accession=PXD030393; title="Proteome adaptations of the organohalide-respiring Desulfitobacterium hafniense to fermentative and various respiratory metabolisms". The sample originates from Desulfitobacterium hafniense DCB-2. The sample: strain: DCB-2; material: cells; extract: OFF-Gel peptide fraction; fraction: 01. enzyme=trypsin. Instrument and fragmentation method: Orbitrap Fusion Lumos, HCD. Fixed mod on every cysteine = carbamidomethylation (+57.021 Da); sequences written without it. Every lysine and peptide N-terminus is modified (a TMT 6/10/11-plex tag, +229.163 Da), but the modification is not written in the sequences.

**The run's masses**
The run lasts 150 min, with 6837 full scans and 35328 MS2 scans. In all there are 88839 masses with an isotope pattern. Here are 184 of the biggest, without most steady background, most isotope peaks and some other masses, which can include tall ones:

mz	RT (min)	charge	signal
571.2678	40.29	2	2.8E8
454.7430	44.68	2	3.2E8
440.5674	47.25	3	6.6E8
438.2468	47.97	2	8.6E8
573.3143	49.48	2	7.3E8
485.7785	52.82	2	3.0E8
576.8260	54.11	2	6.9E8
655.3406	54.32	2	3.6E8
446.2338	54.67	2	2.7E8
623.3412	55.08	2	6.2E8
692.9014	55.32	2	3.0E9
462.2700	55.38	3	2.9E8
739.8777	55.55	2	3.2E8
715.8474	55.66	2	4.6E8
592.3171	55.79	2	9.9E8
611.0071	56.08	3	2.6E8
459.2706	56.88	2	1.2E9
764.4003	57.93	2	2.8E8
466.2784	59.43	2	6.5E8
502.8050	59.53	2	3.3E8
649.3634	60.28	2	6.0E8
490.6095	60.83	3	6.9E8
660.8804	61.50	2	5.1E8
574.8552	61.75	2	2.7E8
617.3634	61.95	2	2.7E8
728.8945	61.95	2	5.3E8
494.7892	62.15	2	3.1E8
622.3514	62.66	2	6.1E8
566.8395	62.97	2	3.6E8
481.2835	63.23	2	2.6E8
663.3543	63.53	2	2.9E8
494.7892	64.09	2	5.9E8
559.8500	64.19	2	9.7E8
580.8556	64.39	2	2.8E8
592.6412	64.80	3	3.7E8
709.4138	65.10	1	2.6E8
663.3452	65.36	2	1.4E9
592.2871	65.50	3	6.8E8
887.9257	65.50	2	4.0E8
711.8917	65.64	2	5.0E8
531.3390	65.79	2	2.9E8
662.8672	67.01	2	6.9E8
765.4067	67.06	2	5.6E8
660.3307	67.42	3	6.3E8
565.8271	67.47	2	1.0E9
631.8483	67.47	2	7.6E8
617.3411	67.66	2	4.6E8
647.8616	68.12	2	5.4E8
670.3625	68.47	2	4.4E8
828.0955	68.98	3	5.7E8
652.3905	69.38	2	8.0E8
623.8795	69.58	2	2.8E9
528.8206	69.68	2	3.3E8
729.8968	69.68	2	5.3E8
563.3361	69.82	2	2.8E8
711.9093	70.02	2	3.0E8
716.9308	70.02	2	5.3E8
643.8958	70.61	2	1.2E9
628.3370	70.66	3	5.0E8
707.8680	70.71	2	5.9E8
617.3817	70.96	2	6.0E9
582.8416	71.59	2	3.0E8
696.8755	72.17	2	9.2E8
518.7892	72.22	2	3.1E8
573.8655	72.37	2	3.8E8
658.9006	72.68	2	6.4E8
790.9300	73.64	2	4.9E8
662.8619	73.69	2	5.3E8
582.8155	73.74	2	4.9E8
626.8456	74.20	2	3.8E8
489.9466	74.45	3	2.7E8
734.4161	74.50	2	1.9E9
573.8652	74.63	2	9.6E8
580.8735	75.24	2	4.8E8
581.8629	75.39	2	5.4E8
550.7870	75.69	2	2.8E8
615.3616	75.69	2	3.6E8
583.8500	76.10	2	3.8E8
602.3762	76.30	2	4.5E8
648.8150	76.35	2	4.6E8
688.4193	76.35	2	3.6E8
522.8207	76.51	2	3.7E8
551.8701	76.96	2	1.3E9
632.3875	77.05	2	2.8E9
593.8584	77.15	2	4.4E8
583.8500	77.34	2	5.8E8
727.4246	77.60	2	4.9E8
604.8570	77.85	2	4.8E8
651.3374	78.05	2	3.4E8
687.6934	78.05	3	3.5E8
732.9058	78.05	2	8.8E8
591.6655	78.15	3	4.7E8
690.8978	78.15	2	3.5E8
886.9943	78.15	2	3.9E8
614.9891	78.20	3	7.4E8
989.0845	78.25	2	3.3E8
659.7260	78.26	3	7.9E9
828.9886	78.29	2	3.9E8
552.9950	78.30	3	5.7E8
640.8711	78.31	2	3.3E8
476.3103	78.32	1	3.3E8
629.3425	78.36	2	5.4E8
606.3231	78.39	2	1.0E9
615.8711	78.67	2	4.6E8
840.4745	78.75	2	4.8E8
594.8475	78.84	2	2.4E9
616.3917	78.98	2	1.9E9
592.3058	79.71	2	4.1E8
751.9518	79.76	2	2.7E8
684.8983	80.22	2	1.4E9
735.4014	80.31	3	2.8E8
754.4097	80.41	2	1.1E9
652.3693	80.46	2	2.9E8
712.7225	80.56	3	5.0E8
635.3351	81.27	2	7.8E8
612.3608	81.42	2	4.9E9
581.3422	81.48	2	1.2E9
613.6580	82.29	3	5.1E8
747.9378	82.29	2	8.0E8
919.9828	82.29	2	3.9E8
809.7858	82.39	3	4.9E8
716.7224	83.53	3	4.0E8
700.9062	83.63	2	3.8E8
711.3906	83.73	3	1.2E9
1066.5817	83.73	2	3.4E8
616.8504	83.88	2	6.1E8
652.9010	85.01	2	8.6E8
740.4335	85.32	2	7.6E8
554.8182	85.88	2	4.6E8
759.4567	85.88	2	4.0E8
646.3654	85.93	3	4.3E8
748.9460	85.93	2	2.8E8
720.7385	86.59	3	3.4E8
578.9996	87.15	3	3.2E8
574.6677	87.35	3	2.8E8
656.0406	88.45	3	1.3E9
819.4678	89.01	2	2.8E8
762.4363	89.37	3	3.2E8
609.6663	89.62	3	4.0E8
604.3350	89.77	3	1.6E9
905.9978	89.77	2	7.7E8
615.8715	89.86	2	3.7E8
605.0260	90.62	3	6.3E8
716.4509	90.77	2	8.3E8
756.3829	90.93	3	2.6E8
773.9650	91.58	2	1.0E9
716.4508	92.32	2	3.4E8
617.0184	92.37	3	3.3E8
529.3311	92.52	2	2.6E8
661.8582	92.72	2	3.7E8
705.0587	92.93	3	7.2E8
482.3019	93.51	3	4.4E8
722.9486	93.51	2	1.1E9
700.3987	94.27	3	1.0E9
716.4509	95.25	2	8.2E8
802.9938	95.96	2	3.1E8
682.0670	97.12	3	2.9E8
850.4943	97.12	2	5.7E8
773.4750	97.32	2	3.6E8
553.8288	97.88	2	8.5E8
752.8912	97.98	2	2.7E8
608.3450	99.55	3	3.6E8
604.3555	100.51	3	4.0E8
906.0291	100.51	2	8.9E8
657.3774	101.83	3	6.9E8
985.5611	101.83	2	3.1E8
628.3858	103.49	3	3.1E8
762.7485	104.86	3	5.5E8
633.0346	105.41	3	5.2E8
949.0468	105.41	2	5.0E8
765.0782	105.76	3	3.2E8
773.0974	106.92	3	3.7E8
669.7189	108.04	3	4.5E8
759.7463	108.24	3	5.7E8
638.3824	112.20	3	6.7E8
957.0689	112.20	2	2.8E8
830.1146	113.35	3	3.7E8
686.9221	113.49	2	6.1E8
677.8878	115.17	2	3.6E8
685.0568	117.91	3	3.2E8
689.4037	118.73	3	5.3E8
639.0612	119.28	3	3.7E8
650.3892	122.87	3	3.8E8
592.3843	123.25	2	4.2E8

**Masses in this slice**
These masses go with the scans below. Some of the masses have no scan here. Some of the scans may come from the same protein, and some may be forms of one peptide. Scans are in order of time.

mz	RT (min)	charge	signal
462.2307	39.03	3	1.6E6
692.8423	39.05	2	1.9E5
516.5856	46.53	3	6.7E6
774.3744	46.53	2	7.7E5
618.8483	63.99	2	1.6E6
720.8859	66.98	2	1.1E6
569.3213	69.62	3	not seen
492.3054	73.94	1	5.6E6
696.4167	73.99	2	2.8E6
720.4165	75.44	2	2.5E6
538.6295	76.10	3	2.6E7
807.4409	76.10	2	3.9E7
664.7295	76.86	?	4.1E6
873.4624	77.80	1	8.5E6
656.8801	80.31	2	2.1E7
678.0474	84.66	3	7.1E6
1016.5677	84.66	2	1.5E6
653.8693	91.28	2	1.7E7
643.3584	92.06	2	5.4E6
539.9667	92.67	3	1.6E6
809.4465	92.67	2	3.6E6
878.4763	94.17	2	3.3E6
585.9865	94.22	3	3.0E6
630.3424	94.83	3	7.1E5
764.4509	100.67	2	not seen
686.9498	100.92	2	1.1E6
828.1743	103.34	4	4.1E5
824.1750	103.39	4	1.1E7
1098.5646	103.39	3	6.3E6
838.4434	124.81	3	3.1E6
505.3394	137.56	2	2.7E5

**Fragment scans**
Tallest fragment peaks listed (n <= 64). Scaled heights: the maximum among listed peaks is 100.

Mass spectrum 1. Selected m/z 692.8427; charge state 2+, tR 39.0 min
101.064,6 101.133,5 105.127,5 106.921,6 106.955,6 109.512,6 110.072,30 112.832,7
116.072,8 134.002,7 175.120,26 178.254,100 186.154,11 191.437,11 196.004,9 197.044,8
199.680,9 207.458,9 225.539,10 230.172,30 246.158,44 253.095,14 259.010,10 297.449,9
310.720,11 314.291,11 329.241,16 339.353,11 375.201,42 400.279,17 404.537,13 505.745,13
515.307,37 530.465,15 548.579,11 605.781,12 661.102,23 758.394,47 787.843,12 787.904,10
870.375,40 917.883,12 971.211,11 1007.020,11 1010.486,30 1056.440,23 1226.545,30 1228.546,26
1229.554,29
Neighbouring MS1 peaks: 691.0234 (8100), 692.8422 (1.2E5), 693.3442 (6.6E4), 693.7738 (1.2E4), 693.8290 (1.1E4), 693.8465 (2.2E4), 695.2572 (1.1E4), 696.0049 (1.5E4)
Best candidate: VADNEHDEAR
Confidence in the match: confident, 99%
Protein: ATP-dependent DNA helicase (Dhaf_1514, B8FP41)
Assignments:
mz,ion
175.12,y1
246.16,y2
375.20,y3
870.38,y7
1056.44,y9
329.24,b1
400.28,b2
515.31,b3
758.39,b5
1010.49,b7
505.75,b7(2+)
605.78,b9(2+)
253.10,internal HD
110.07,imm H
230.17,cleaved tag

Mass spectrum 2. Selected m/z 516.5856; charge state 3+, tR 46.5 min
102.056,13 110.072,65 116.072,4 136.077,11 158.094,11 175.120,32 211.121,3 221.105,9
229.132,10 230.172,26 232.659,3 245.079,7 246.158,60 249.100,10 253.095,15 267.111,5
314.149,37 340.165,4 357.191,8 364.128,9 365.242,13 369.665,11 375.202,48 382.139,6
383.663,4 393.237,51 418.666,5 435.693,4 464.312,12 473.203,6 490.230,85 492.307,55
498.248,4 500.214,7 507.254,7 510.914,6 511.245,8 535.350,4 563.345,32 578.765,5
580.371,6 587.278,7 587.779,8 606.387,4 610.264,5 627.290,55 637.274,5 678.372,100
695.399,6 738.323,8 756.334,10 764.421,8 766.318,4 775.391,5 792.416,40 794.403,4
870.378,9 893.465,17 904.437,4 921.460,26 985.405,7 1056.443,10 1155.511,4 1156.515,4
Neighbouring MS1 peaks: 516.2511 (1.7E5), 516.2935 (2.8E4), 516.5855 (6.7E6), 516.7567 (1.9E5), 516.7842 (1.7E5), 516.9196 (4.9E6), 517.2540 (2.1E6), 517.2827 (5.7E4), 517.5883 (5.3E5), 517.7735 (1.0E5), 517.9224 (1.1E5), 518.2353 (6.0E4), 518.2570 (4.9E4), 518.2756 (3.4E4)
Against scan 1, the neutral mass is about 163.06 Da heavier. Recurring here: that scan's y1, y2, y3, y7 and y9. Moved by the same mass, divided by the ion's charge: scan 1's b1 to 492.31 (b2 here), b2 to 563.35 (b3 here), b3 to 678.37 (b4 here), b5 to 921.46 (b6 here), b7(2+) to 587.28 (b8(2+) here).
Best candidate: YVADNEHDEAR
Confidence in the match: confident, 99%
Protein: ATP-dependent DNA helicase (Dhaf_1514, B8FP41)
Assignments:
mz,ion
175.12,y1
246.16,y2
375.20,y3
490.23,y4
627.29,y5
314.15,y5(2+)
756.33,y6
870.38,y7
435.69,y7(2+)
985.41,y8
1056.44,y9
1155.51,y10
393.24,b1
492.31,b2
563.35,b3
678.37,b4
792.42,b5
921.46,b6
587.28,b8(2+)
158.09,y1-NH3
229.13,y2-NH3
357.19,y3-H2O
473.20,y4-NH3
610.26,y5-NH3
738.32,y6-H2O
369.67,y6-H2O(2+)
775.39,b5-NH3
904.44,b6-NH3
1156.52,b8-NH3
578.77,b8-NH3(2+)
365.24,a1
464.31,a2
535.35,a3
764.42,a5
893.47,a6
510.91,parent-NH3(3+)
245.08,internal DE
249.10,internal EH-H2O
253.10,internal HD
267.11,internal EH
364.13,internal EHD-H2O
382.14,internal EHD
102.06,imm E
110.07,imm H
136.08,imm Y
230.17,cleaved tag
511.25,parent-NH3(3+) M+1
587.78,b8(2+) M+1

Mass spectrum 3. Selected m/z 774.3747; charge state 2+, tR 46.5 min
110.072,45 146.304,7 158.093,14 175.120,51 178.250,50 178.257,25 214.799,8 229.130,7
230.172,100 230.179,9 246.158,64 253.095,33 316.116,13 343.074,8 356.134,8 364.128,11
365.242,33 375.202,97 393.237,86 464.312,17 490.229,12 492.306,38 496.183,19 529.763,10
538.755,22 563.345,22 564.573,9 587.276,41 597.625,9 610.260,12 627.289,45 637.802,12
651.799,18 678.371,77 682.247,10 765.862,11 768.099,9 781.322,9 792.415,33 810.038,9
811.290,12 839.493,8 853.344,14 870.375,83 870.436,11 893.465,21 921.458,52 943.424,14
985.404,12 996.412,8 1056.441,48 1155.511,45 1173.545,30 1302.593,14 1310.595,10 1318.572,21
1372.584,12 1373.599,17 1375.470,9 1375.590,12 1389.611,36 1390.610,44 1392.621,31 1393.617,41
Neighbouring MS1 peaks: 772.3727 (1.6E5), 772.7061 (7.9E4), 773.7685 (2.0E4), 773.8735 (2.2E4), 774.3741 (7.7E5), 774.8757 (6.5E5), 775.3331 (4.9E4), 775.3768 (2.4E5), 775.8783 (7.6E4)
The same neutral mass as scan 2, in a different charge state and at about the same time. Recurring here: scan 2's y2, y3, y4, y5, y7, y8, y9 and y10.
Best candidate: YVADNEHDEAR
Confidence in the match: confident, 99%
Protein: ATP-dependent DNA helicase (Dhaf_1514, B8FP41)
Assignments:
mz,ion
175.12,y1
246.16,y2
375.20,y3
490.23,y4
627.29,y5
870.38,y7
985.40,y8
1056.44,y9
1155.51,y10
393.24,b1
492.31,b2
563.35,b3
678.37,b4
792.42,b5
921.46,b6
529.76,b7(2+)
1173.55,b8
587.28,b8(2+)
1302.59,b9
651.80,b9(2+)
158.09,y1-NH3
229.13,y2-NH3
610.26,y5-NH3
853.34,y7-NH3
365.24,a1
464.31,a2
893.47,a6
765.86,parent-NH3(2+)
253.10,internal HD
316.12,internal DEA
496.18,internal DNEH
110.07,imm H
230.17,cleaved tag

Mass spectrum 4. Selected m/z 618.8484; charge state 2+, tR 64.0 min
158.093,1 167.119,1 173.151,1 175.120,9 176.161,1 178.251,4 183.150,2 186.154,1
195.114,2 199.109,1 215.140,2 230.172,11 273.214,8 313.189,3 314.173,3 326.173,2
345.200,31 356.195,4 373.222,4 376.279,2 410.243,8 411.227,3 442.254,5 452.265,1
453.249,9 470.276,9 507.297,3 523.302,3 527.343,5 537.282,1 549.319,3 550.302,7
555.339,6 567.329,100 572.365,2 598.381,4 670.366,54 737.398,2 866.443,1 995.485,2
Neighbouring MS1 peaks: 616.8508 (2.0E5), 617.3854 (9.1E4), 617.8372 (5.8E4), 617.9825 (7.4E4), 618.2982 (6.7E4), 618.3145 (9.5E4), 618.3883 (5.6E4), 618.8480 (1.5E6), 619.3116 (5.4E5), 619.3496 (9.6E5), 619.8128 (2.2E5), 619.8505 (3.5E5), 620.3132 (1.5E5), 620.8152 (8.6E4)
Best candidate: DPIDPPPTR
Confidence in the match: confident, 99%
Protein: ATP-dependent DNA helicase (Dhaf_1514, B8FP41)
Assignments:
mz,ion
175.12,y1
373.22,y3
470.28,y4
567.33,y5
345.20,b1
442.25,b2
555.34,b3
670.37,b4
158.09,y1-NH3
356.20,y3-NH3
452.27,y4-H2O
453.25,y4-NH3
549.32,y5-H2O
550.30,y5-NH3
527.34,a3
167.12,internal PP-CO
195.11,internal PP
199.11,internal PT
326.17,internal PID
230.17,cleaved tag

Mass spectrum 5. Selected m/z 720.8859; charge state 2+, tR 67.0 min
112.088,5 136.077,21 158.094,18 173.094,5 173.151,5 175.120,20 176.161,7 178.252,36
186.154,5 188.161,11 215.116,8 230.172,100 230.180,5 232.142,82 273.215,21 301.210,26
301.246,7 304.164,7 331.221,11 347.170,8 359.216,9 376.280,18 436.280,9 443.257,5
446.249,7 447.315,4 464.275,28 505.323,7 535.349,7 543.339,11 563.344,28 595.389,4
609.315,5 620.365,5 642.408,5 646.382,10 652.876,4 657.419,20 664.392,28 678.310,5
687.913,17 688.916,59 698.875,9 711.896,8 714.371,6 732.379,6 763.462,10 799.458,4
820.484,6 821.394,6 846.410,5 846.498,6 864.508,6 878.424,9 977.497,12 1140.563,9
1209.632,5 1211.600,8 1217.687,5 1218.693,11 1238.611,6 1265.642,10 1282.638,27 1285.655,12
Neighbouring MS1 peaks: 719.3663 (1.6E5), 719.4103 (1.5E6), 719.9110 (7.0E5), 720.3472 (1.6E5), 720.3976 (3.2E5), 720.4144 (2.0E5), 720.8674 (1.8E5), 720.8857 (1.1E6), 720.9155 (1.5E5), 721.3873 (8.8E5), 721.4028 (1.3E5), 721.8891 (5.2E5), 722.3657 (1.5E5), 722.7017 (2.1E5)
Best candidate: AYVTVTTEDGR
Confidence in the match: confident, 99%
Protein: Ig domain protein group 2 domain protein (Dhaf_0685, B8FVW3)
Assignments:
mz,ion
175.12,y1
232.14,y2
347.17,y3
678.31,y6
878.42,y8
977.50,y9
1140.56,y10
301.21,b1
464.28,b2
563.34,b3
664.39,b4
763.46,b5
864.51,b6
1209.63,b9
158.09,y1-NH3
215.12,y2-NH3
646.38,b4-H2O
846.50,b6-H2O
273.22,a1
436.28,a2
535.35,a3
112.09,imm R-NH3
136.08,imm Y
230.17,cleaved tag

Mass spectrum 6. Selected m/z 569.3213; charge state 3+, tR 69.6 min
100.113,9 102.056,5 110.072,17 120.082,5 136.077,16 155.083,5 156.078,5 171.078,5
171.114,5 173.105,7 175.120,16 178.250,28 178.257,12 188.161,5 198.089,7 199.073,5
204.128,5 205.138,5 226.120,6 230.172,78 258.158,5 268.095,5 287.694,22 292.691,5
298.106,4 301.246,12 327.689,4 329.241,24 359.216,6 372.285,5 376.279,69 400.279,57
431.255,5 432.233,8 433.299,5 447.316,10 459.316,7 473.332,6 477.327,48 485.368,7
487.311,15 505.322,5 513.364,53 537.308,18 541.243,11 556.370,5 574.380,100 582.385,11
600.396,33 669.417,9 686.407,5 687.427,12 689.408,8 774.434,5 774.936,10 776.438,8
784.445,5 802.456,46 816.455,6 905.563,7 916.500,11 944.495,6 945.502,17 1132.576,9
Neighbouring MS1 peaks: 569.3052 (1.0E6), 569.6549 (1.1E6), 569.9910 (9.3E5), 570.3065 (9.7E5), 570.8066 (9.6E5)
Best candidate: VAISSDNTDPTK
Confidence in the match: confident, 99%
Protein: Ig domain protein group 2 domain protein (Dhaf_0685, B8FVW3)
Assignments:
mz,ion
376.28,y1
477.33,y2
574.38,y3
287.69,y3(2+)
689.41,y4
329.24,b1
400.28,b2
513.36,b3
600.40,b4
687.43,b5
802.46,b6
916.50,b7
1132.58,b9
459.32,y2-H2O
556.37,y3-H2O
582.39,b4-H2O
669.42,b5-H2O
784.45,b6-H2O
301.25,a1
372.29,a2
485.37,a3
230.17,cleaved tag

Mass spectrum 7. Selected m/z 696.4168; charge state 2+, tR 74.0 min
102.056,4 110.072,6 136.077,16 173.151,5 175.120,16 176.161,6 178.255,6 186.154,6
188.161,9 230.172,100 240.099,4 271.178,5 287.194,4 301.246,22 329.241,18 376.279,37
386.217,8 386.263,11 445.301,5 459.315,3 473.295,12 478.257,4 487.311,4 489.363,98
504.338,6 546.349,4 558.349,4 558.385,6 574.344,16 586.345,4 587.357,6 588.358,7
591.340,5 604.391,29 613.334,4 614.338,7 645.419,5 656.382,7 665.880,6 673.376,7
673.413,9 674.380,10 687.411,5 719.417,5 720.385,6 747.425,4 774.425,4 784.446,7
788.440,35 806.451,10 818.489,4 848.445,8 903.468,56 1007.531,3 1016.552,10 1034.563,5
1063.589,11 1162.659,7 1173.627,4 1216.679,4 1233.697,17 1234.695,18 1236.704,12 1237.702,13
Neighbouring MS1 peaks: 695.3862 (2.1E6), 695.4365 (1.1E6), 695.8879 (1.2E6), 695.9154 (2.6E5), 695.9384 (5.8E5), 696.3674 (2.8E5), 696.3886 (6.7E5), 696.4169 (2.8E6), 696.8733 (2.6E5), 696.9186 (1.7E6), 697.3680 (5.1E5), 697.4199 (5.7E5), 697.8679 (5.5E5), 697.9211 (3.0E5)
Best candidate: GLGESTLEK
Confidence in the match: leaning, 75%
Alternatives: GLGESTELK, doubtful, 15%
The peaks leave doubt about the order of one residue pair.
Protein: ATP-dependent DNA helicase (Dhaf_1514, B8FP41), if the peptide is right
Assignments (best match):
mz,ion
376.28,y1
287.19,b1
586.35,b4
673.38,b5
774.43,b6
1016.55,b8
487.31,y2-H2O
558.35,a4
687.41,parent-H2O(2+)
102.06,imm E
230.17,cleaved tag
Looks chimeric with: VGSTVDNLK, 2+, precursor 695.92. Ions: b2 386.26, b3 473.30, y2 489.36, b4 574.34, b5 673.41, b6 788.44

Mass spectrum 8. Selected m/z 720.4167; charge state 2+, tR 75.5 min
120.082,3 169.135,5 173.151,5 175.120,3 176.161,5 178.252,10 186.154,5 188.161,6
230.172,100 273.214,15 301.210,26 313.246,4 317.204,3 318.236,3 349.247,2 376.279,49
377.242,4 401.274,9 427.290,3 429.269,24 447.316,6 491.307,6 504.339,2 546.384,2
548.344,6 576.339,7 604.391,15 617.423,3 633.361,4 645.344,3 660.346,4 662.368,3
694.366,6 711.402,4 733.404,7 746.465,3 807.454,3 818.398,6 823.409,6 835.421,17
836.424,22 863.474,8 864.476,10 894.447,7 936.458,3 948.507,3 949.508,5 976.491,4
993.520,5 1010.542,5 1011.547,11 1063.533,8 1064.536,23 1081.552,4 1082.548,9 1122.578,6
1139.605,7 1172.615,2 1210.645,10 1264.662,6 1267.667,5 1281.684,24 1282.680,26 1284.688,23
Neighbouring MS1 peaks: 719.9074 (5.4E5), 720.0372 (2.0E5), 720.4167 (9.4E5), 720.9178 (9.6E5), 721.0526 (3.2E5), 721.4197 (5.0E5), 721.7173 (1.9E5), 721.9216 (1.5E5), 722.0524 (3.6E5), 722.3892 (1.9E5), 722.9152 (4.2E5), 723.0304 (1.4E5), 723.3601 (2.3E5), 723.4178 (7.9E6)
Best candidate: FTTDEAVAK
Confidence in the match: confident, 99%
Protein: Ig domain protein group 2 domain protein (Dhaf_0685, B8FVW3)
Assignments:
mz,ion
376.28,y1
447.32,y2
546.38,y3
617.42,y4
746.47,y5
377.24,b1
694.37,b4
823.41,b5
894.45,b6
993.52,b7
349.25,a1
120.08,imm F
230.17,cleaved tag

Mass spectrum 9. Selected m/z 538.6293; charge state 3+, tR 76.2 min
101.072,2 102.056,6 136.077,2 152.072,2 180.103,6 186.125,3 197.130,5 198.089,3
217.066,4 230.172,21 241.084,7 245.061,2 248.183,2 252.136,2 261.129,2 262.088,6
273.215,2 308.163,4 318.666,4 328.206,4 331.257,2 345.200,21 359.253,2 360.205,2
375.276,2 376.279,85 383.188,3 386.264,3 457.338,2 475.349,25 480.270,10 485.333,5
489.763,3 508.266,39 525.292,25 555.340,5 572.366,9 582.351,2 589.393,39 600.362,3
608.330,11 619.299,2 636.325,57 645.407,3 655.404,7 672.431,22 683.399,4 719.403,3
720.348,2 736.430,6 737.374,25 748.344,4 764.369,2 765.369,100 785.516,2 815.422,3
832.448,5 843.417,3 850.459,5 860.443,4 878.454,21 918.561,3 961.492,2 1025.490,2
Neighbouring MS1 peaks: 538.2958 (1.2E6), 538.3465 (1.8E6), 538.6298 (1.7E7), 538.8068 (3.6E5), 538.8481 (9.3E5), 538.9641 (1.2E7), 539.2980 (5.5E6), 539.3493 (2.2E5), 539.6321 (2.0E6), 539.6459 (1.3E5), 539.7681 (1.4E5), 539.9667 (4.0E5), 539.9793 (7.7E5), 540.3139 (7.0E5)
Best candidate: DYQELM[Oxidation]NVK
Confidence in the match: confident, 99%
Protein: Keratin, type II cytoskeletal 2 epidermal (KRT2, P35908, Homo sapiens) (or a close relative), a common contaminant
Assignments:
mz,ion
376.28,y1
475.35,y2
589.39,y3
736.43,y4
345.20,b1
508.27,b2
636.33,b3
765.37,b4
878.45,b5
1025.49,b6
359.25,y1-NH3
457.34,y2-H2O
572.37,y3-NH3
672.43,y4-CH4SO
719.40,y4-NH3
360.21,y4-NH3(2+)
785.52,y5-CH4SO
619.30,b3-NH3
748.34,b4-NH3
860.44,b5-H2O
961.49,b6-CH4SO
480.27,a2
608.33,a3
737.37,a4
850.46,a5
261.13,internal LM[Oxidation]
262.09,internal M[Oxidation]N
101.07,imm Q
102.06,imm E
136.08,imm Y
230.17,cleaved tag

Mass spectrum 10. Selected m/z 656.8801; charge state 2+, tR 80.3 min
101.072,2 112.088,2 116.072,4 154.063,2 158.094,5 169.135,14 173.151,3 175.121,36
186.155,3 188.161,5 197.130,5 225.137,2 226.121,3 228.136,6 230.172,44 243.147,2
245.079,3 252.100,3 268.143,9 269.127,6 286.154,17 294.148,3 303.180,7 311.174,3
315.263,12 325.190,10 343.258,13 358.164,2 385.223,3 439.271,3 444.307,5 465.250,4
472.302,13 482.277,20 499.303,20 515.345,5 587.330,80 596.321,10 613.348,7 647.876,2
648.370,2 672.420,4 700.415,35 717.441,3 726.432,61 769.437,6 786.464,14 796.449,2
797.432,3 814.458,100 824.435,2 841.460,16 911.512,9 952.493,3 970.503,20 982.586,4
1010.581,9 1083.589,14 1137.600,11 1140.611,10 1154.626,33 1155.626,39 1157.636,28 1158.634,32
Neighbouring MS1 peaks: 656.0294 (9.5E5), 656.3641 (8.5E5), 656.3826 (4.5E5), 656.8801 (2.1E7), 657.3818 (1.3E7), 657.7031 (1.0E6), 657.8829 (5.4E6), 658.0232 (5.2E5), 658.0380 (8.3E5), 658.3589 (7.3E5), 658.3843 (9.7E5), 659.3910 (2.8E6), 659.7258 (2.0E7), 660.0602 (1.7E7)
Best candidate: LEDLNPVQR
Confidence in the match: confident, 99%
Protein: ATP-dependent DNA helicase (Dhaf_1514, B8FP41)
Assignments:
mz,ion
175.12,y1
303.18,y2
499.30,y4
613.35,y5
726.43,y6
841.46,y7
970.50,y8
343.26,b1
472.30,b2
587.33,b3
700.42,b4
814.46,b5
911.51,b6
1010.58,b7
158.09,y1-NH3
286.15,y2-NH3
385.22,y3-NH3
482.28,y4-NH3
596.32,y5-NH3
824.44,y7-NH3
952.49,y8-H2O
796.45,b5-H2O
797.43,b5-NH3
315.26,a1
444.31,a2
672.42,a4
786.46,a5
982.59,a7
647.88,parent-H2O(2+)
648.37,parent-NH3(2+)
169.14,internal PV-CO
197.13,internal PV
228.14,internal LN
245.08,internal ED
311.17,internal NPV
325.19,internal LNP
358.16,internal EDL
101.07,imm Q
112.09,imm R-NH3
230.17,cleaved tag

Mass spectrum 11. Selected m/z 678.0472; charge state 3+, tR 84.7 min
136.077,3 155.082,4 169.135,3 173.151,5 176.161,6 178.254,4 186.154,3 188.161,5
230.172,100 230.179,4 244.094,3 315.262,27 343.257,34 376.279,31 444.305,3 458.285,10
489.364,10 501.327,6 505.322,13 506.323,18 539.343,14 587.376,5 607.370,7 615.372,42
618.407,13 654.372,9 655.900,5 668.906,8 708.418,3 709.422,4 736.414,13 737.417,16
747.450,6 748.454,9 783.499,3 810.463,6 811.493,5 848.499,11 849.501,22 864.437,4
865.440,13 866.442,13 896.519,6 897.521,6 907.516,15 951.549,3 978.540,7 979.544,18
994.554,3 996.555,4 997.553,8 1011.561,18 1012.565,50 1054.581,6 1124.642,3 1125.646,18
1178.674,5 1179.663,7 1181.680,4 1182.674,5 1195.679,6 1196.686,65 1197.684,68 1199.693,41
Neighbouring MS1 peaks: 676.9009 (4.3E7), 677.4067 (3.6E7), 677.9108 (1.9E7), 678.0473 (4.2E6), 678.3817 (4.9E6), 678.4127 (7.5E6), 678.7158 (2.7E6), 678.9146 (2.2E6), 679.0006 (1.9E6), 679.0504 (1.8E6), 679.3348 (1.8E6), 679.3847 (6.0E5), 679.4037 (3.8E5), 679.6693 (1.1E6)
Best candidate: TIGNPVQDAPGVDYK
Confidence in the match: confident, 98%
Protein: ATP-dependent DNA helicase (Dhaf_1514, B8FP41)
Assignments:
mz,ion
376.28,y1
539.34,y2
654.37,y3
810.46,y5
907.52,y6
444.31,b2
501.33,b3
615.37,b4
811.49,b6
1054.58,b8
736.41,y4-NH3
587.38,a4
783.50,a6
136.08,imm Y
230.17,cleaved tag

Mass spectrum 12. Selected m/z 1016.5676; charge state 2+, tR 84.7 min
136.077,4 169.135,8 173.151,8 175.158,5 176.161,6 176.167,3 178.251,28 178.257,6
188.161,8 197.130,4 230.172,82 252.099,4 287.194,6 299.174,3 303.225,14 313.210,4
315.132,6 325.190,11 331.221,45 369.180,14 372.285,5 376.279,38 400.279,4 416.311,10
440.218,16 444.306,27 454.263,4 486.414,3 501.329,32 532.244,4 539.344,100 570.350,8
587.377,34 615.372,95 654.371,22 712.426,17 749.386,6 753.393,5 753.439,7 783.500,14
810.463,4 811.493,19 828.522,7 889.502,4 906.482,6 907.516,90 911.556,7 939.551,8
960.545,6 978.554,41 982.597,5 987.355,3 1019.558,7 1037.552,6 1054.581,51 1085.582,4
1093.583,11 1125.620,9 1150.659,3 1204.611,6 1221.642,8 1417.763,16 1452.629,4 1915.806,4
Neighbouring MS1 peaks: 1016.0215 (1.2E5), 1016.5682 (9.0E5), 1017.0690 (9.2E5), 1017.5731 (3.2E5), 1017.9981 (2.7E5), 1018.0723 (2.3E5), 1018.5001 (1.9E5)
Same neutral mass as scan 11, in a different charge state and at about the same time. Recurring here: that scan's b4, b6, b8, y1, y2, y3, y5 and y6.
Best candidate: TIGNPVQDAPGVDYK
Confidence in the match: confident, 99%
Protein: ATP-dependent DNA helicase (Dhaf_1514, B8FP41)
Assignments:
mz,ion
376.28,y1
539.34,y2
654.37,y3
753.44,y4
810.46,y5
907.52,y6
978.55,y7
1093.58,y8
1221.64,y9
1417.76,y11
331.22,b1
444.31,b2
501.33,b3
615.37,b4
712.43,b5
811.49,b6
939.55,b7
1054.58,b8
1125.62,b9
889.50,y6-H2O
960.55,y7-H2O
1204.61,y9-NH3
1037.55,b8-NH3
303.23,a1
416.31,a2
587.38,a4
783.50,a6
911.56,a7
169.14,internal PV-CO
197.13,internal PV
315.13,internal QDA
325.19,internal PVQ
369.18,internal PGVD
440.22,internal PVQD
532.24,internal PGVDY
136.08,imm Y
230.17,cleaved tag

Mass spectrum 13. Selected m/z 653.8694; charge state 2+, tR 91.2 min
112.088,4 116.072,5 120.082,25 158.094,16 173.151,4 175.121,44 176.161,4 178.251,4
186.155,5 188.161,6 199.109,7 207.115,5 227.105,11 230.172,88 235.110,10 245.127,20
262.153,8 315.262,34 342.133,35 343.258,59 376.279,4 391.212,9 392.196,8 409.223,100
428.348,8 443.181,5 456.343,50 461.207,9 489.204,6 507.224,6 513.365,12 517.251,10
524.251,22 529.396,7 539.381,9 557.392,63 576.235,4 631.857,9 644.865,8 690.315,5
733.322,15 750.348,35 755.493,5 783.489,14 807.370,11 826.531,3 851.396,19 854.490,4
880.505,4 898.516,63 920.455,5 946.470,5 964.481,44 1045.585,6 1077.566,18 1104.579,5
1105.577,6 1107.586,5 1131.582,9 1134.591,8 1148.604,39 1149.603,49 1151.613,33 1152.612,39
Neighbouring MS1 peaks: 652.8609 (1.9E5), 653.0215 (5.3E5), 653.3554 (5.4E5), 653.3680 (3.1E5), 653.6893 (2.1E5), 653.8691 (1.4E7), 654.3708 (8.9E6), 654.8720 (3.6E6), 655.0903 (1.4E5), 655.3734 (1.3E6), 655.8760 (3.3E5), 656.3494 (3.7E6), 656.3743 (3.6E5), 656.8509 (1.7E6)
Best candidate: LLTPEDFSR
Confidence in the match: confident, 99%
Protein: ATP-dependent DNA helicase (Dhaf_1514, B8FP41)
Assignments:
mz,ion
175.12,y1
262.15,y2
409.22,y3
524.25,y4
750.35,y6
851.40,y7
964.48,y8
343.26,b1
456.34,b2
557.39,b3
783.49,b5
898.52,b6
1045.59,b7
158.09,y1-NH3
245.13,y2-NH3
391.21,y3-H2O
392.20,y3-NH3
507.22,y4-NH3
733.32,y6-NH3
946.47,y8-H2O
539.38,b3-H2O
880.51,b6-H2O
315.26,a1
428.35,a2
529.40,a3
755.49,a5
644.87,parent-H2O(2+)
199.11,internal TP
207.12,internal FS-CO
227.11,internal PE
235.11,internal FS
342.13,internal PED
443.18,internal TPED
489.20,internal PEDF
576.24,internal PEDFS
112.09,imm R-NH3
120.08,imm F
230.17,cleaved tag

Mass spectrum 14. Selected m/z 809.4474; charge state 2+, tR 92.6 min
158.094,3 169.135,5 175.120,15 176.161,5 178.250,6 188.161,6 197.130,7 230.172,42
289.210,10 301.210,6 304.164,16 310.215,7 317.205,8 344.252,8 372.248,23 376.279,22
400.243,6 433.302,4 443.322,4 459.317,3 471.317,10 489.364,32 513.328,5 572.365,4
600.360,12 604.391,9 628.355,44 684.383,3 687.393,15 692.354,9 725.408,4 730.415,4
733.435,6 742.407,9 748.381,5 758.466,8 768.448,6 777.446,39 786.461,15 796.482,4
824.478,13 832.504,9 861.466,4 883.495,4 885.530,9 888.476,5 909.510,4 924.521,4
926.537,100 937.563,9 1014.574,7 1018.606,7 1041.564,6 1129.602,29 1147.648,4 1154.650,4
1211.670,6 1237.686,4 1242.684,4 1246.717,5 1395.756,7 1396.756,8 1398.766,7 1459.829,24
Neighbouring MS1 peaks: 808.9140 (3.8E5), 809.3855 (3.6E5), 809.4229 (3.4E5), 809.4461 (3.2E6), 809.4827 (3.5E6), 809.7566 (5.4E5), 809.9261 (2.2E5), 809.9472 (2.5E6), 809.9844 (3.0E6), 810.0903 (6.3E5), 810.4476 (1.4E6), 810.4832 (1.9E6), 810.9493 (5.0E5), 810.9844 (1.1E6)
Best candidate: SM[Oxidation]LDPVLLAEER
Confidence in the match: confident, 99%
Protein: ATP-dependent DNA helicase (Dhaf_1514, B8FP41)
Assignments:
mz,ion
175.12,y1
304.16,y2
730.42,y6
926.54,y8
1041.56,y9
1154.65,y10
317.21,b1
692.35,b4
888.48,b6
158.09,y1-NH3
909.51,y8-NH3
1237.69,y11-CH4SO
400.24,b2-CH4SO
513.33,b3-CH4SO
628.36,b4-CH4SO
725.41,b5-CH4SO
824.48,b6-CH4SO
937.56,b7-CH4SO
289.21,a1
777.45,parent-CH4SO(2+)
310.22,internal PVL
230.17,cleaved tag

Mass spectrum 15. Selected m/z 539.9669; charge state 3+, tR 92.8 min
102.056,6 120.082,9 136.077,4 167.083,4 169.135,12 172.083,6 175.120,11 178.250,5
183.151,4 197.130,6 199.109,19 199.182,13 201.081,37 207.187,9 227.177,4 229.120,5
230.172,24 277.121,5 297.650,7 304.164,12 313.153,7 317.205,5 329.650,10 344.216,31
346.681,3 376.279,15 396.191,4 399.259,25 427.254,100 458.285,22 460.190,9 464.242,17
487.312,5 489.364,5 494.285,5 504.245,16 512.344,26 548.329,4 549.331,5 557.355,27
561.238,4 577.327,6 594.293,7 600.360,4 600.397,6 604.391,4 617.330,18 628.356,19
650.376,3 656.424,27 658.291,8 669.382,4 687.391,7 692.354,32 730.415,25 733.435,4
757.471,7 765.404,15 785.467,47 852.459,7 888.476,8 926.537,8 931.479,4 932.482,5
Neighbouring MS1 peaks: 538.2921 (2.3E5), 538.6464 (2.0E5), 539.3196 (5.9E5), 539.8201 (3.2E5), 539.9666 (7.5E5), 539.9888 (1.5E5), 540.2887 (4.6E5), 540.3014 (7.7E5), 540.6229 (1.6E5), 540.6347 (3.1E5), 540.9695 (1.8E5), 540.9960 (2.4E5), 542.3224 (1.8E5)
The same neutral mass as scan 14, in a different charge state and at about the same time. Shared peaks include that scan's b1, b4, b6, y1, y2, y6 and y8.
Best candidate: SM[Oxidation]LDPVLLAEER
Confidence in the match: confident, 99%
Protein: ATP-dependent DNA helicase (Dhaf_1514, B8FP41)
Assignments:
mz,ion
175.12,y1
304.16,y2
504.25,y4
617.33,y5
730.42,y6
926.54,y8
317.21,b1
464.24,b2
577.33,b3
692.35,b4
888.48,b6
628.36,b4-CH4SO
549.33,a3
102.06,imm E
230.17,cleaved tag

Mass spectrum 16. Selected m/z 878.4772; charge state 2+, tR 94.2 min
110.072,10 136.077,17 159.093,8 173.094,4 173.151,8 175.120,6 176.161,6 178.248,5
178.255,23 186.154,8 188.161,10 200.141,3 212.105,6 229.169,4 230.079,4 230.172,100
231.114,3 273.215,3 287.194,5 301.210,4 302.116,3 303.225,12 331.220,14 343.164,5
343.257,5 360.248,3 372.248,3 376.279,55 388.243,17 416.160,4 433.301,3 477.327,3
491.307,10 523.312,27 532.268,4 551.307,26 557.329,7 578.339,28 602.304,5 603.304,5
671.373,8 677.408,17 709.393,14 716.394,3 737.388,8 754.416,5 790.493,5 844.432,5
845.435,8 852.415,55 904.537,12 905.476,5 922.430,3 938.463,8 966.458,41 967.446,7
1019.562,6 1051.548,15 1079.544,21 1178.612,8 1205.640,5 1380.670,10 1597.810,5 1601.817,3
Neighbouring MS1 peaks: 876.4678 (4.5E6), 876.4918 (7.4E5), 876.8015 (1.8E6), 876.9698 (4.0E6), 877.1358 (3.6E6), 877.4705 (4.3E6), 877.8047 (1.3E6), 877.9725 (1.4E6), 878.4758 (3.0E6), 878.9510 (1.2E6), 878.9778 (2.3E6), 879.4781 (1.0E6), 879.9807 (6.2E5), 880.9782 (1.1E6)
Best candidate: TGYWDNLVSDK
Confidence in the match: confident, 99%
Protein: ATP-dependent DNA helicase (Dhaf_1514, B8FP41)
Assignments:
mz,ion
376.28,y1
491.31,y2
578.34,y3
677.41,y4
790.49,y5
904.54,y6
1019.56,y7
1205.64,y8
331.22,b1
388.24,b2
551.31,b3
737.39,b4
852.42,b5
966.46,b6
1079.54,b7
1178.61,b8
1380.67,b10
303.23,a1
360.25,a2
523.31,a3
709.39,a4
938.46,a6
1051.55,a7
230.08,internal DN
302.12,internal WD
343.16,internal DNL
416.16,internal WDN
136.08,imm Y
159.09,imm W
230.17,cleaved tag

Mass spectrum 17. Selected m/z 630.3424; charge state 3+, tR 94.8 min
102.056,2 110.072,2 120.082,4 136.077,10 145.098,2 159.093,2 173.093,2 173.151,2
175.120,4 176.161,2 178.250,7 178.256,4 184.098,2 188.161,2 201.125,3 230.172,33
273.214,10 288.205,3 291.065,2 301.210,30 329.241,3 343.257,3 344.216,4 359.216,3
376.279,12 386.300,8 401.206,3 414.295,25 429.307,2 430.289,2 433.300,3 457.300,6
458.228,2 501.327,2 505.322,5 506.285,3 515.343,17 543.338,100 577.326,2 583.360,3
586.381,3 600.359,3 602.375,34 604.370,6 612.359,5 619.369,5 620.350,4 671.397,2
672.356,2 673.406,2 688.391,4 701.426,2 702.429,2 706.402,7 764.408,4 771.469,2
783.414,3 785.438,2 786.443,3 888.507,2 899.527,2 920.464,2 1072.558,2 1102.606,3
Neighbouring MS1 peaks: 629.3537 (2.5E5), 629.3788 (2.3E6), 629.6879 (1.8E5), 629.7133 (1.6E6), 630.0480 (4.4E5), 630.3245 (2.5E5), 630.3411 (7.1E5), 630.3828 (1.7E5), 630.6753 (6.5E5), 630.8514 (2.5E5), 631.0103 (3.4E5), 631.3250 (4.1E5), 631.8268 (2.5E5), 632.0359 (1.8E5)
Best candidate: EFLSVTAEYDEK
Confidence in the match: fairly confident, 90%
Protein: ATP-dependent DNA helicase (Dhaf_1514, B8FP41)
Assignments:
mz,ion
376.28,y1
505.32,y2
620.35,y3
783.41,y4
359.22,b1
506.29,b2
619.37,b3
706.40,b4
688.39,b4-H2O
888.51,b6-H2O
102.06,imm E
120.08,imm F
136.08,imm Y
230.17,cleaved tag

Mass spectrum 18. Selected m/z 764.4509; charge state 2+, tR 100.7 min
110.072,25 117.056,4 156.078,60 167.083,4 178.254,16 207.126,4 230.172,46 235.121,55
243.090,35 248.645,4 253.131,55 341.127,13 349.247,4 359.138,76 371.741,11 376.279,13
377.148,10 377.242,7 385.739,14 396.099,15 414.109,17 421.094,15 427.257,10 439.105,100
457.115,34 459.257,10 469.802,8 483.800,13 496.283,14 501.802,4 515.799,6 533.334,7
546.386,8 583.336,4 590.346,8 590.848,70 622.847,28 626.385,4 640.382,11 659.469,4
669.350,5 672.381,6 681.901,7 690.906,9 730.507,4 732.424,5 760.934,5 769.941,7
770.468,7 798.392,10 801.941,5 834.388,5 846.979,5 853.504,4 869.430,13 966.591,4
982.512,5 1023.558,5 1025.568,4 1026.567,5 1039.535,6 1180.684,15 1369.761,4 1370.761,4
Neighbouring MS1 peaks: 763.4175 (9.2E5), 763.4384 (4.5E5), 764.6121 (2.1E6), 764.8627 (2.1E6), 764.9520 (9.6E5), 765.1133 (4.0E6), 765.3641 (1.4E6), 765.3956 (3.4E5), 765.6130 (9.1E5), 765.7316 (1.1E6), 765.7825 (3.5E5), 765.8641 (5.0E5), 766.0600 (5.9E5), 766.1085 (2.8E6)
Best candidate: FYEEALGLK
Confidence in the match: fairly confident, 90%
Protein: Glyoxalase/bleomycin resistance protein/dioxygenase (Dhaf_4885, B8G0E3)
Assignments:
mz,ion
376.28,y1
546.39,y3
659.47,y4
730.51,y5
377.24,b1
669.35,b3
798.39,b4
869.43,b5
982.51,b6
1039.54,b7
349.25,a1
230.17,cleaved tag

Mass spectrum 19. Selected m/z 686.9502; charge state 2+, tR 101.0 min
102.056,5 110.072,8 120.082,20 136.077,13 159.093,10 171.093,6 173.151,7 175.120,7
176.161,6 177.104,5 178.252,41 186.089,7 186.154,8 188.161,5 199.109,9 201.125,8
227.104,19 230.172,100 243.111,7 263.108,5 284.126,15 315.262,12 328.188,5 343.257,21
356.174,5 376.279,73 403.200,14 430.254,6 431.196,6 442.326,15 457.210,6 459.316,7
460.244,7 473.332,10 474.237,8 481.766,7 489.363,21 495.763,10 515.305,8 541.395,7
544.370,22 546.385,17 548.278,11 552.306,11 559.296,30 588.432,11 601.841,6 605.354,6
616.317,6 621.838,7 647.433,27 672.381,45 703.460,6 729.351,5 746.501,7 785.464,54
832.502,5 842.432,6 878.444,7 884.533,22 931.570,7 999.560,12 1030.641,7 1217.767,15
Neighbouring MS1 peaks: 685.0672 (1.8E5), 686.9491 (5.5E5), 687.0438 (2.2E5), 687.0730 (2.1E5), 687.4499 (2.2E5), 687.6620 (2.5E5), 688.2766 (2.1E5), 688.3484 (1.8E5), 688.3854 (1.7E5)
Best candidate: LVVEDVLK
Confidence in the match: confident, 99%
Protein: Recombinase (Dhaf_3027, B8FZY9)
Assignments:
mz,ion
376.28,y1
489.36,y2
588.43,y3
703.46,y4
832.50,y5
931.57,y6
1030.64,y7
343.26,b1
442.33,b2
541.40,b3
785.46,b5
884.53,b6
315.26,a1
328.19,internal VVE
102.06,imm E
230.17,cleaved tag

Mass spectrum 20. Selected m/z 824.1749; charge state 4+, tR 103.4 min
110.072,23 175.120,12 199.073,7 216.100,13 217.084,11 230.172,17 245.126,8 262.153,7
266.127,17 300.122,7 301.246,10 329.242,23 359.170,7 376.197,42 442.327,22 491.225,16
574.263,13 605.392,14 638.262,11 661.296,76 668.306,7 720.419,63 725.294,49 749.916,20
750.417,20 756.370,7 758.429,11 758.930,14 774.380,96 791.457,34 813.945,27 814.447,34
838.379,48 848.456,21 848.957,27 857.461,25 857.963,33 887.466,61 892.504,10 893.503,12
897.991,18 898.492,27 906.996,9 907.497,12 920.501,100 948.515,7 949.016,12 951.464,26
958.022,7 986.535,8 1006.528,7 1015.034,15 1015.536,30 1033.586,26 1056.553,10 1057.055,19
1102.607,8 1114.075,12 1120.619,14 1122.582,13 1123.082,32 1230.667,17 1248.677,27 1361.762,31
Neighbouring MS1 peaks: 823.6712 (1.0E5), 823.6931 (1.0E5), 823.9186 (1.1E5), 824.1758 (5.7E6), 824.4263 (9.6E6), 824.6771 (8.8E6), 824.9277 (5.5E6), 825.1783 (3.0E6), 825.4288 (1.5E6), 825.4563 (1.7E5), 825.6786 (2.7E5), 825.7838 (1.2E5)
Best candidate: VLYDAEISQIHQSVTDTNVILSM[Oxidation]DNSR
Confidence in the match: confident, 99%
Protein: Keratin, type II cytoskeletal 2 epidermal (KRT2, P35908, Homo sapiens) (or a close relative), a common contaminant
Assignments:
mz,ion
175.12,y1
262.15,y2
376.20,y3
491.23,y4
638.26,y5
725.29,y6
838.38,y7
951.46,y8
329.24,b1
442.33,b2
605.39,b3
720.42,b4
791.46,b5
920.50,b6
1033.59,b7
1120.62,b8
1248.68,b9
1361.76,b10
749.92,b11(2+)
813.95,b12(2+)
857.46,b13(2+)
907.00,b14(2+)
1015.03,b16(2+)
1122.58,b18(2+)
245.13,y2-NH3
359.17,y3-NH3
574.26,y5-CH4SO
661.30,y6-CH4SO
774.38,y7-CH4SO
887.47,y8-CH4SO
986.54,y9-CH4SO
1102.61,b8-H2O
1230.67,b9-H2O
848.46,b13-H2O(2+)
897.99,b14-H2O(2+)
948.52,b15-H2O(2+)
949.02,b15-NH3(2+)
1006.53,b16-NH3(2+)
1056.55,b17-H2O(2+)
1057.06,b17-NH3(2+)
1114.08,b18-NH3(2+)
301.25,a1
892.50,a6
199.07,internal TD-H2O
216.10,internal SQ
217.08,internal TD
266.13,internal HQ
110.07,imm H
230.17,cleaved tag
750.42,b11(2+) M+1
814.45,b12(2+) M+1
848.96,b13-H2O(2+) M+1
857.96,b13(2+) M+1
898.49,b14-H2O(2+) M+1
907.50,b14(2+) M+1
1015.54,b16(2+) M+1
1123.08,b18(2+) M+1

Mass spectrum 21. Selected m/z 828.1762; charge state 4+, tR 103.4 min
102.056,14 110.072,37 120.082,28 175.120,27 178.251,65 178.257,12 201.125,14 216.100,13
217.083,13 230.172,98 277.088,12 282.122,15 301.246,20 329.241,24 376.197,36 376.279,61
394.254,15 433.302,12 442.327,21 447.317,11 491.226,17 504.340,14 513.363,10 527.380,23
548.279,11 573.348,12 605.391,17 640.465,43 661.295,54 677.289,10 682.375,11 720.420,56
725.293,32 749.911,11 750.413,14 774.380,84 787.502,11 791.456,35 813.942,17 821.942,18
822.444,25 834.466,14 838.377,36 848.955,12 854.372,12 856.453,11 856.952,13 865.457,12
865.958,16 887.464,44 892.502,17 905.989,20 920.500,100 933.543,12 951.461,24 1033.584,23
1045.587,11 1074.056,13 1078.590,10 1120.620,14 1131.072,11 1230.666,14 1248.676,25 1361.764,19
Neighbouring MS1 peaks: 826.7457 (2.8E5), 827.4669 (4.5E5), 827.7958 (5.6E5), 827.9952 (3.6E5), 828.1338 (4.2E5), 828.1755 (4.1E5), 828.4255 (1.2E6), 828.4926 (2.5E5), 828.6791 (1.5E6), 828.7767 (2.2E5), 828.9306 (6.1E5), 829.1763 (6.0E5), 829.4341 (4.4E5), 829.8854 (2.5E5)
Compared with scan 20, the neutral mass is about 16.01 Da heavier. Recurring here: that scan's b9, b10, y1, y3, y4, y6, y7 and y8. Moved by the same mass, divided by the ion's charge: that scan's b12(2+) to 821.94, b13(2+) to 865.46.
Best candidate: VLYDAEISQIH[Oxidation]QSVTDTNVILSM[Oxidation]DNSR
Confidence in the match: leaning, 65%
Protein: Keratin, type II cytoskeletal 2 epidermal (KRT2, P35908, Homo sapiens) (or a close relative), a common contaminant, if the peptide is right
Assignments:
mz,ion
175.12,y1
376.20,y3
491.23,y4
725.29,y6
838.38,y7
951.46,y8
329.24,b1
442.33,b2
605.39,b3
720.42,b4
791.46,b5
920.50,b6
1033.58,b7
1120.62,b8
1248.68,b9
1361.76,b10
821.94,b12(2+)
865.46,b13(2+)
661.30,y6-CH4SO
774.38,y7-CH4SO
887.46,y8-CH4SO
1230.67,b9-H2O
856.45,b13-H2O(2+)
856.95,b13-NH3(2+)
905.99,b14-H2O(2+)
301.25,a1
892.50,a6
201.13,internal IS
216.10,internal SQ
217.08,internal TD
282.12,internal H[Oxidation]Q
102.06,imm E
110.07,imm H
230.17,cleaved tag
822.44,b12(2+) M+1
865.96,b13(2+) M+1

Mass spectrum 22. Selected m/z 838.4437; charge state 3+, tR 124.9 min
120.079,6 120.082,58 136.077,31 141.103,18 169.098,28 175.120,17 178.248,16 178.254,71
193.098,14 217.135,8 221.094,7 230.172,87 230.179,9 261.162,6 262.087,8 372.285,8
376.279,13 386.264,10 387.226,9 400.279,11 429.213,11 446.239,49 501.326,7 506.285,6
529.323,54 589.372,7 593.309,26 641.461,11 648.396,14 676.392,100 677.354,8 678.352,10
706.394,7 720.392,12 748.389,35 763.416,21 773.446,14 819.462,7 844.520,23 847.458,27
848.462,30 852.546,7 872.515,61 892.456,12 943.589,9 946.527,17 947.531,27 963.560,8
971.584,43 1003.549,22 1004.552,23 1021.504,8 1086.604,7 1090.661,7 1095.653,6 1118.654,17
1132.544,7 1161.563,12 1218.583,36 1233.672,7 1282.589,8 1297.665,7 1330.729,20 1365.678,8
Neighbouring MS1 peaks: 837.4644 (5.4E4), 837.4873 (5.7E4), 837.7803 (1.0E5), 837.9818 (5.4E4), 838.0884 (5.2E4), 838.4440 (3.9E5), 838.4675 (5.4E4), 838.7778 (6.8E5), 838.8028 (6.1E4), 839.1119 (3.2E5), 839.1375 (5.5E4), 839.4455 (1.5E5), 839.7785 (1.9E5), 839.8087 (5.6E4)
Best candidate: GLEFPVVFLGGM[Oxidation]EEGIFPSSR
Confidence in the match: confident, 99%
Protein: ATP-dependent DNA helicase (Dhaf_1514, B8FP41)
Assignments:
mz,ion
175.12,y1
446.24,y4
593.31,y5
706.39,y6
763.42,y7
892.46,y8
1021.50,y9
1282.59,y12
400.28,b2
529.32,b3
676.39,b4
773.45,b5
872.52,b6
971.58,b7
1118.65,b8
429.21,y4-NH3
1161.56,y11-CH4SO
1218.58,y12-CH4SO
372.29,a2
501.33,a3
648.40,a4
844.52,a6
943.59,a7
1090.66,a8
261.16,internal FL
262.09,internal GGM[Oxidation]
120.08,imm F
230.17,cleaved tag

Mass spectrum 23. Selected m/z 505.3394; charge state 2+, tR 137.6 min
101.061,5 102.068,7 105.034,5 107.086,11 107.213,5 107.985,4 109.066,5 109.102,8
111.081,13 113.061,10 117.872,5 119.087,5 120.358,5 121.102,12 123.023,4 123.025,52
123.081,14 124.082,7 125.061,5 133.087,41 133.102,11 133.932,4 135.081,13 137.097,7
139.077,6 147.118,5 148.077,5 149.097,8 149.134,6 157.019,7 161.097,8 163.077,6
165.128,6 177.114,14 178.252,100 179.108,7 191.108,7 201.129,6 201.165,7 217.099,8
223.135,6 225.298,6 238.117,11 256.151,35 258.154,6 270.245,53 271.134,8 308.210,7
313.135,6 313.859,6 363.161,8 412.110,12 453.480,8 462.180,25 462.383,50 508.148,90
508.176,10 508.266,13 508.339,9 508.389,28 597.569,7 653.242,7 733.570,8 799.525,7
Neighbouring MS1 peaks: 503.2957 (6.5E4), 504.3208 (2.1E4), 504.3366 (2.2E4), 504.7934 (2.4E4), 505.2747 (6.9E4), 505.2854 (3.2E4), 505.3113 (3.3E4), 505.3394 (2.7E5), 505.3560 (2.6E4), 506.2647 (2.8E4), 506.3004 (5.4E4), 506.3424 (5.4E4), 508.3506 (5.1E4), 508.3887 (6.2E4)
Best candidate: unknown

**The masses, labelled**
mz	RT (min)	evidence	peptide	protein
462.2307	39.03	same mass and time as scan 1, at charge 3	VADNEHDEAR	ATP-dependent DNA helicase (B8FP41)
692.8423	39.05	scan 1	VADNEHDEAR	ATP-dependent DNA helicase (B8FP41)
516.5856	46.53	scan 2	YVADNEHDEAR	ATP-dependent DNA helicase (B8FP41)
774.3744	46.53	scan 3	YVADNEHDEAR	ATP-dependent DNA helicase (B8FP41)
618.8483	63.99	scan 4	DPIDPPPTR	ATP-dependent DNA helicase (B8FP41)
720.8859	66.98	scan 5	AYVTVTTEDGR	Ig domain protein group 2 domain protein (B8FVW3)
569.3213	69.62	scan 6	VAISSDNTDPTK	Ig domain protein group 2 domain protein (B8FVW3)
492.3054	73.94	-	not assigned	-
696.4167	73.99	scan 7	GLGESTLEK (uncertain)	ATP-dependent DNA helicase (B8FP41), if the peptide is right
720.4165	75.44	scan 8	FTTDEAVAK	Ig domain protein group 2 domain protein (B8FVW3)
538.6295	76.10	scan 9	DYQELM[Oxidation]NVK	KRT2 of Homo sapiens (or a close relative), a contaminant
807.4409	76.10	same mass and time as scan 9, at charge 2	DYQELM[Oxidation]NVK	KRT2 of Homo sapiens (or a close relative), a contaminant
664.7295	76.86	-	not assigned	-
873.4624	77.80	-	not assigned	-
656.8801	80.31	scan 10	LEDLNPVQR	ATP-dependent DNA helicase (B8FP41)
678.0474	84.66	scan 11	TIGNPVQDAPGVDYK	ATP-dependent DNA helicase (B8FP41)
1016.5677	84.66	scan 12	TIGNPVQDAPGVDYK	ATP-dependent DNA helicase (B8FP41)
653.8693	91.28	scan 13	LLTPEDFSR	ATP-dependent DNA helicase (B8FP41)
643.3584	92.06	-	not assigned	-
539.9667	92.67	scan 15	SM[Oxidation]LDPVLLAEER	ATP-dependent DNA helicase (B8FP41)
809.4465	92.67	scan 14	SM[Oxidation]LDPVLLAEER	ATP-dependent DNA helicase (B8FP41)
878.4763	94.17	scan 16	TGYWDNLVSDK	ATP-dependent DNA helicase (B8FP41)
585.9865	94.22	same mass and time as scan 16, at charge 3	TGYWDNLVSDK	ATP-dependent DNA helicase (B8FP41)
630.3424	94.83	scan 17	EFLSVTAEYDEK	ATP-dependent DNA helicase (B8FP41)
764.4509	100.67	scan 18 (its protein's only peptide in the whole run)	FYEEALGLK	Glyoxalase/bleomycin resistance protein/dioxygenase (B8G0E3) (rests on one peptide)
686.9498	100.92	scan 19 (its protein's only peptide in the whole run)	LVVEDVLK	Recombinase (B8FZY9) (rests on one peptide)
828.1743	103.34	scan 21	VLYDAEISQIH[Oxidation]QSVTDTNVILSM[Oxidation]DNSR (uncertain)	KRT2 of Homo sapiens (or a close relative), a contaminant, if the peptide is right
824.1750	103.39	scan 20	VLYDAEISQIHQSVTDTNVILSM[Oxidation]DNSR	KRT2 of Homo sapiens (or a close relative), a contaminant
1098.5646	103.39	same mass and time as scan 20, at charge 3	VLYDAEISQIHQSVTDTNVILSM[Oxidation]DNSR	KRT2 of Homo sapiens (or a close relative), a contaminant
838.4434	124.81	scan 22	GLEFPVVFLGGM[Oxidation]EEGIFPSSR	ATP-dependent DNA helicase (B8FP41)
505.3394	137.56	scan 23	not assigned	-

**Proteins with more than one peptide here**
- Scans 1, 2, 3, 4, 10, 11, 12, 13, 14, 15, 16, 17 and 22: 10 peptides of ATP-dependent DNA helicase (Dhaf_1514, B8FP41). These scans cover residues 4-12, 150-158, 319-329, 488-498, 511-522, 576-608, 657-665 and 693-707 of its 755 residues. Scan 7 may belong here too.
- Scans 5, 6 and 8: 3 peptides of Ig domain protein group 2 domain protein (Dhaf_0685, B8FVW3). These scans cover residues 110-120, 335-346 and 357-365 of its 437 residues.
- Scans 9 and 20: 2 peptides of Keratin, type II cytoskeletal 2 epidermal (KRT2, P35908, Homo sapiens), a common contaminant. These scans cover residues 315-341 and 462-470 of its 639 residues. Scan 21 may belong here too.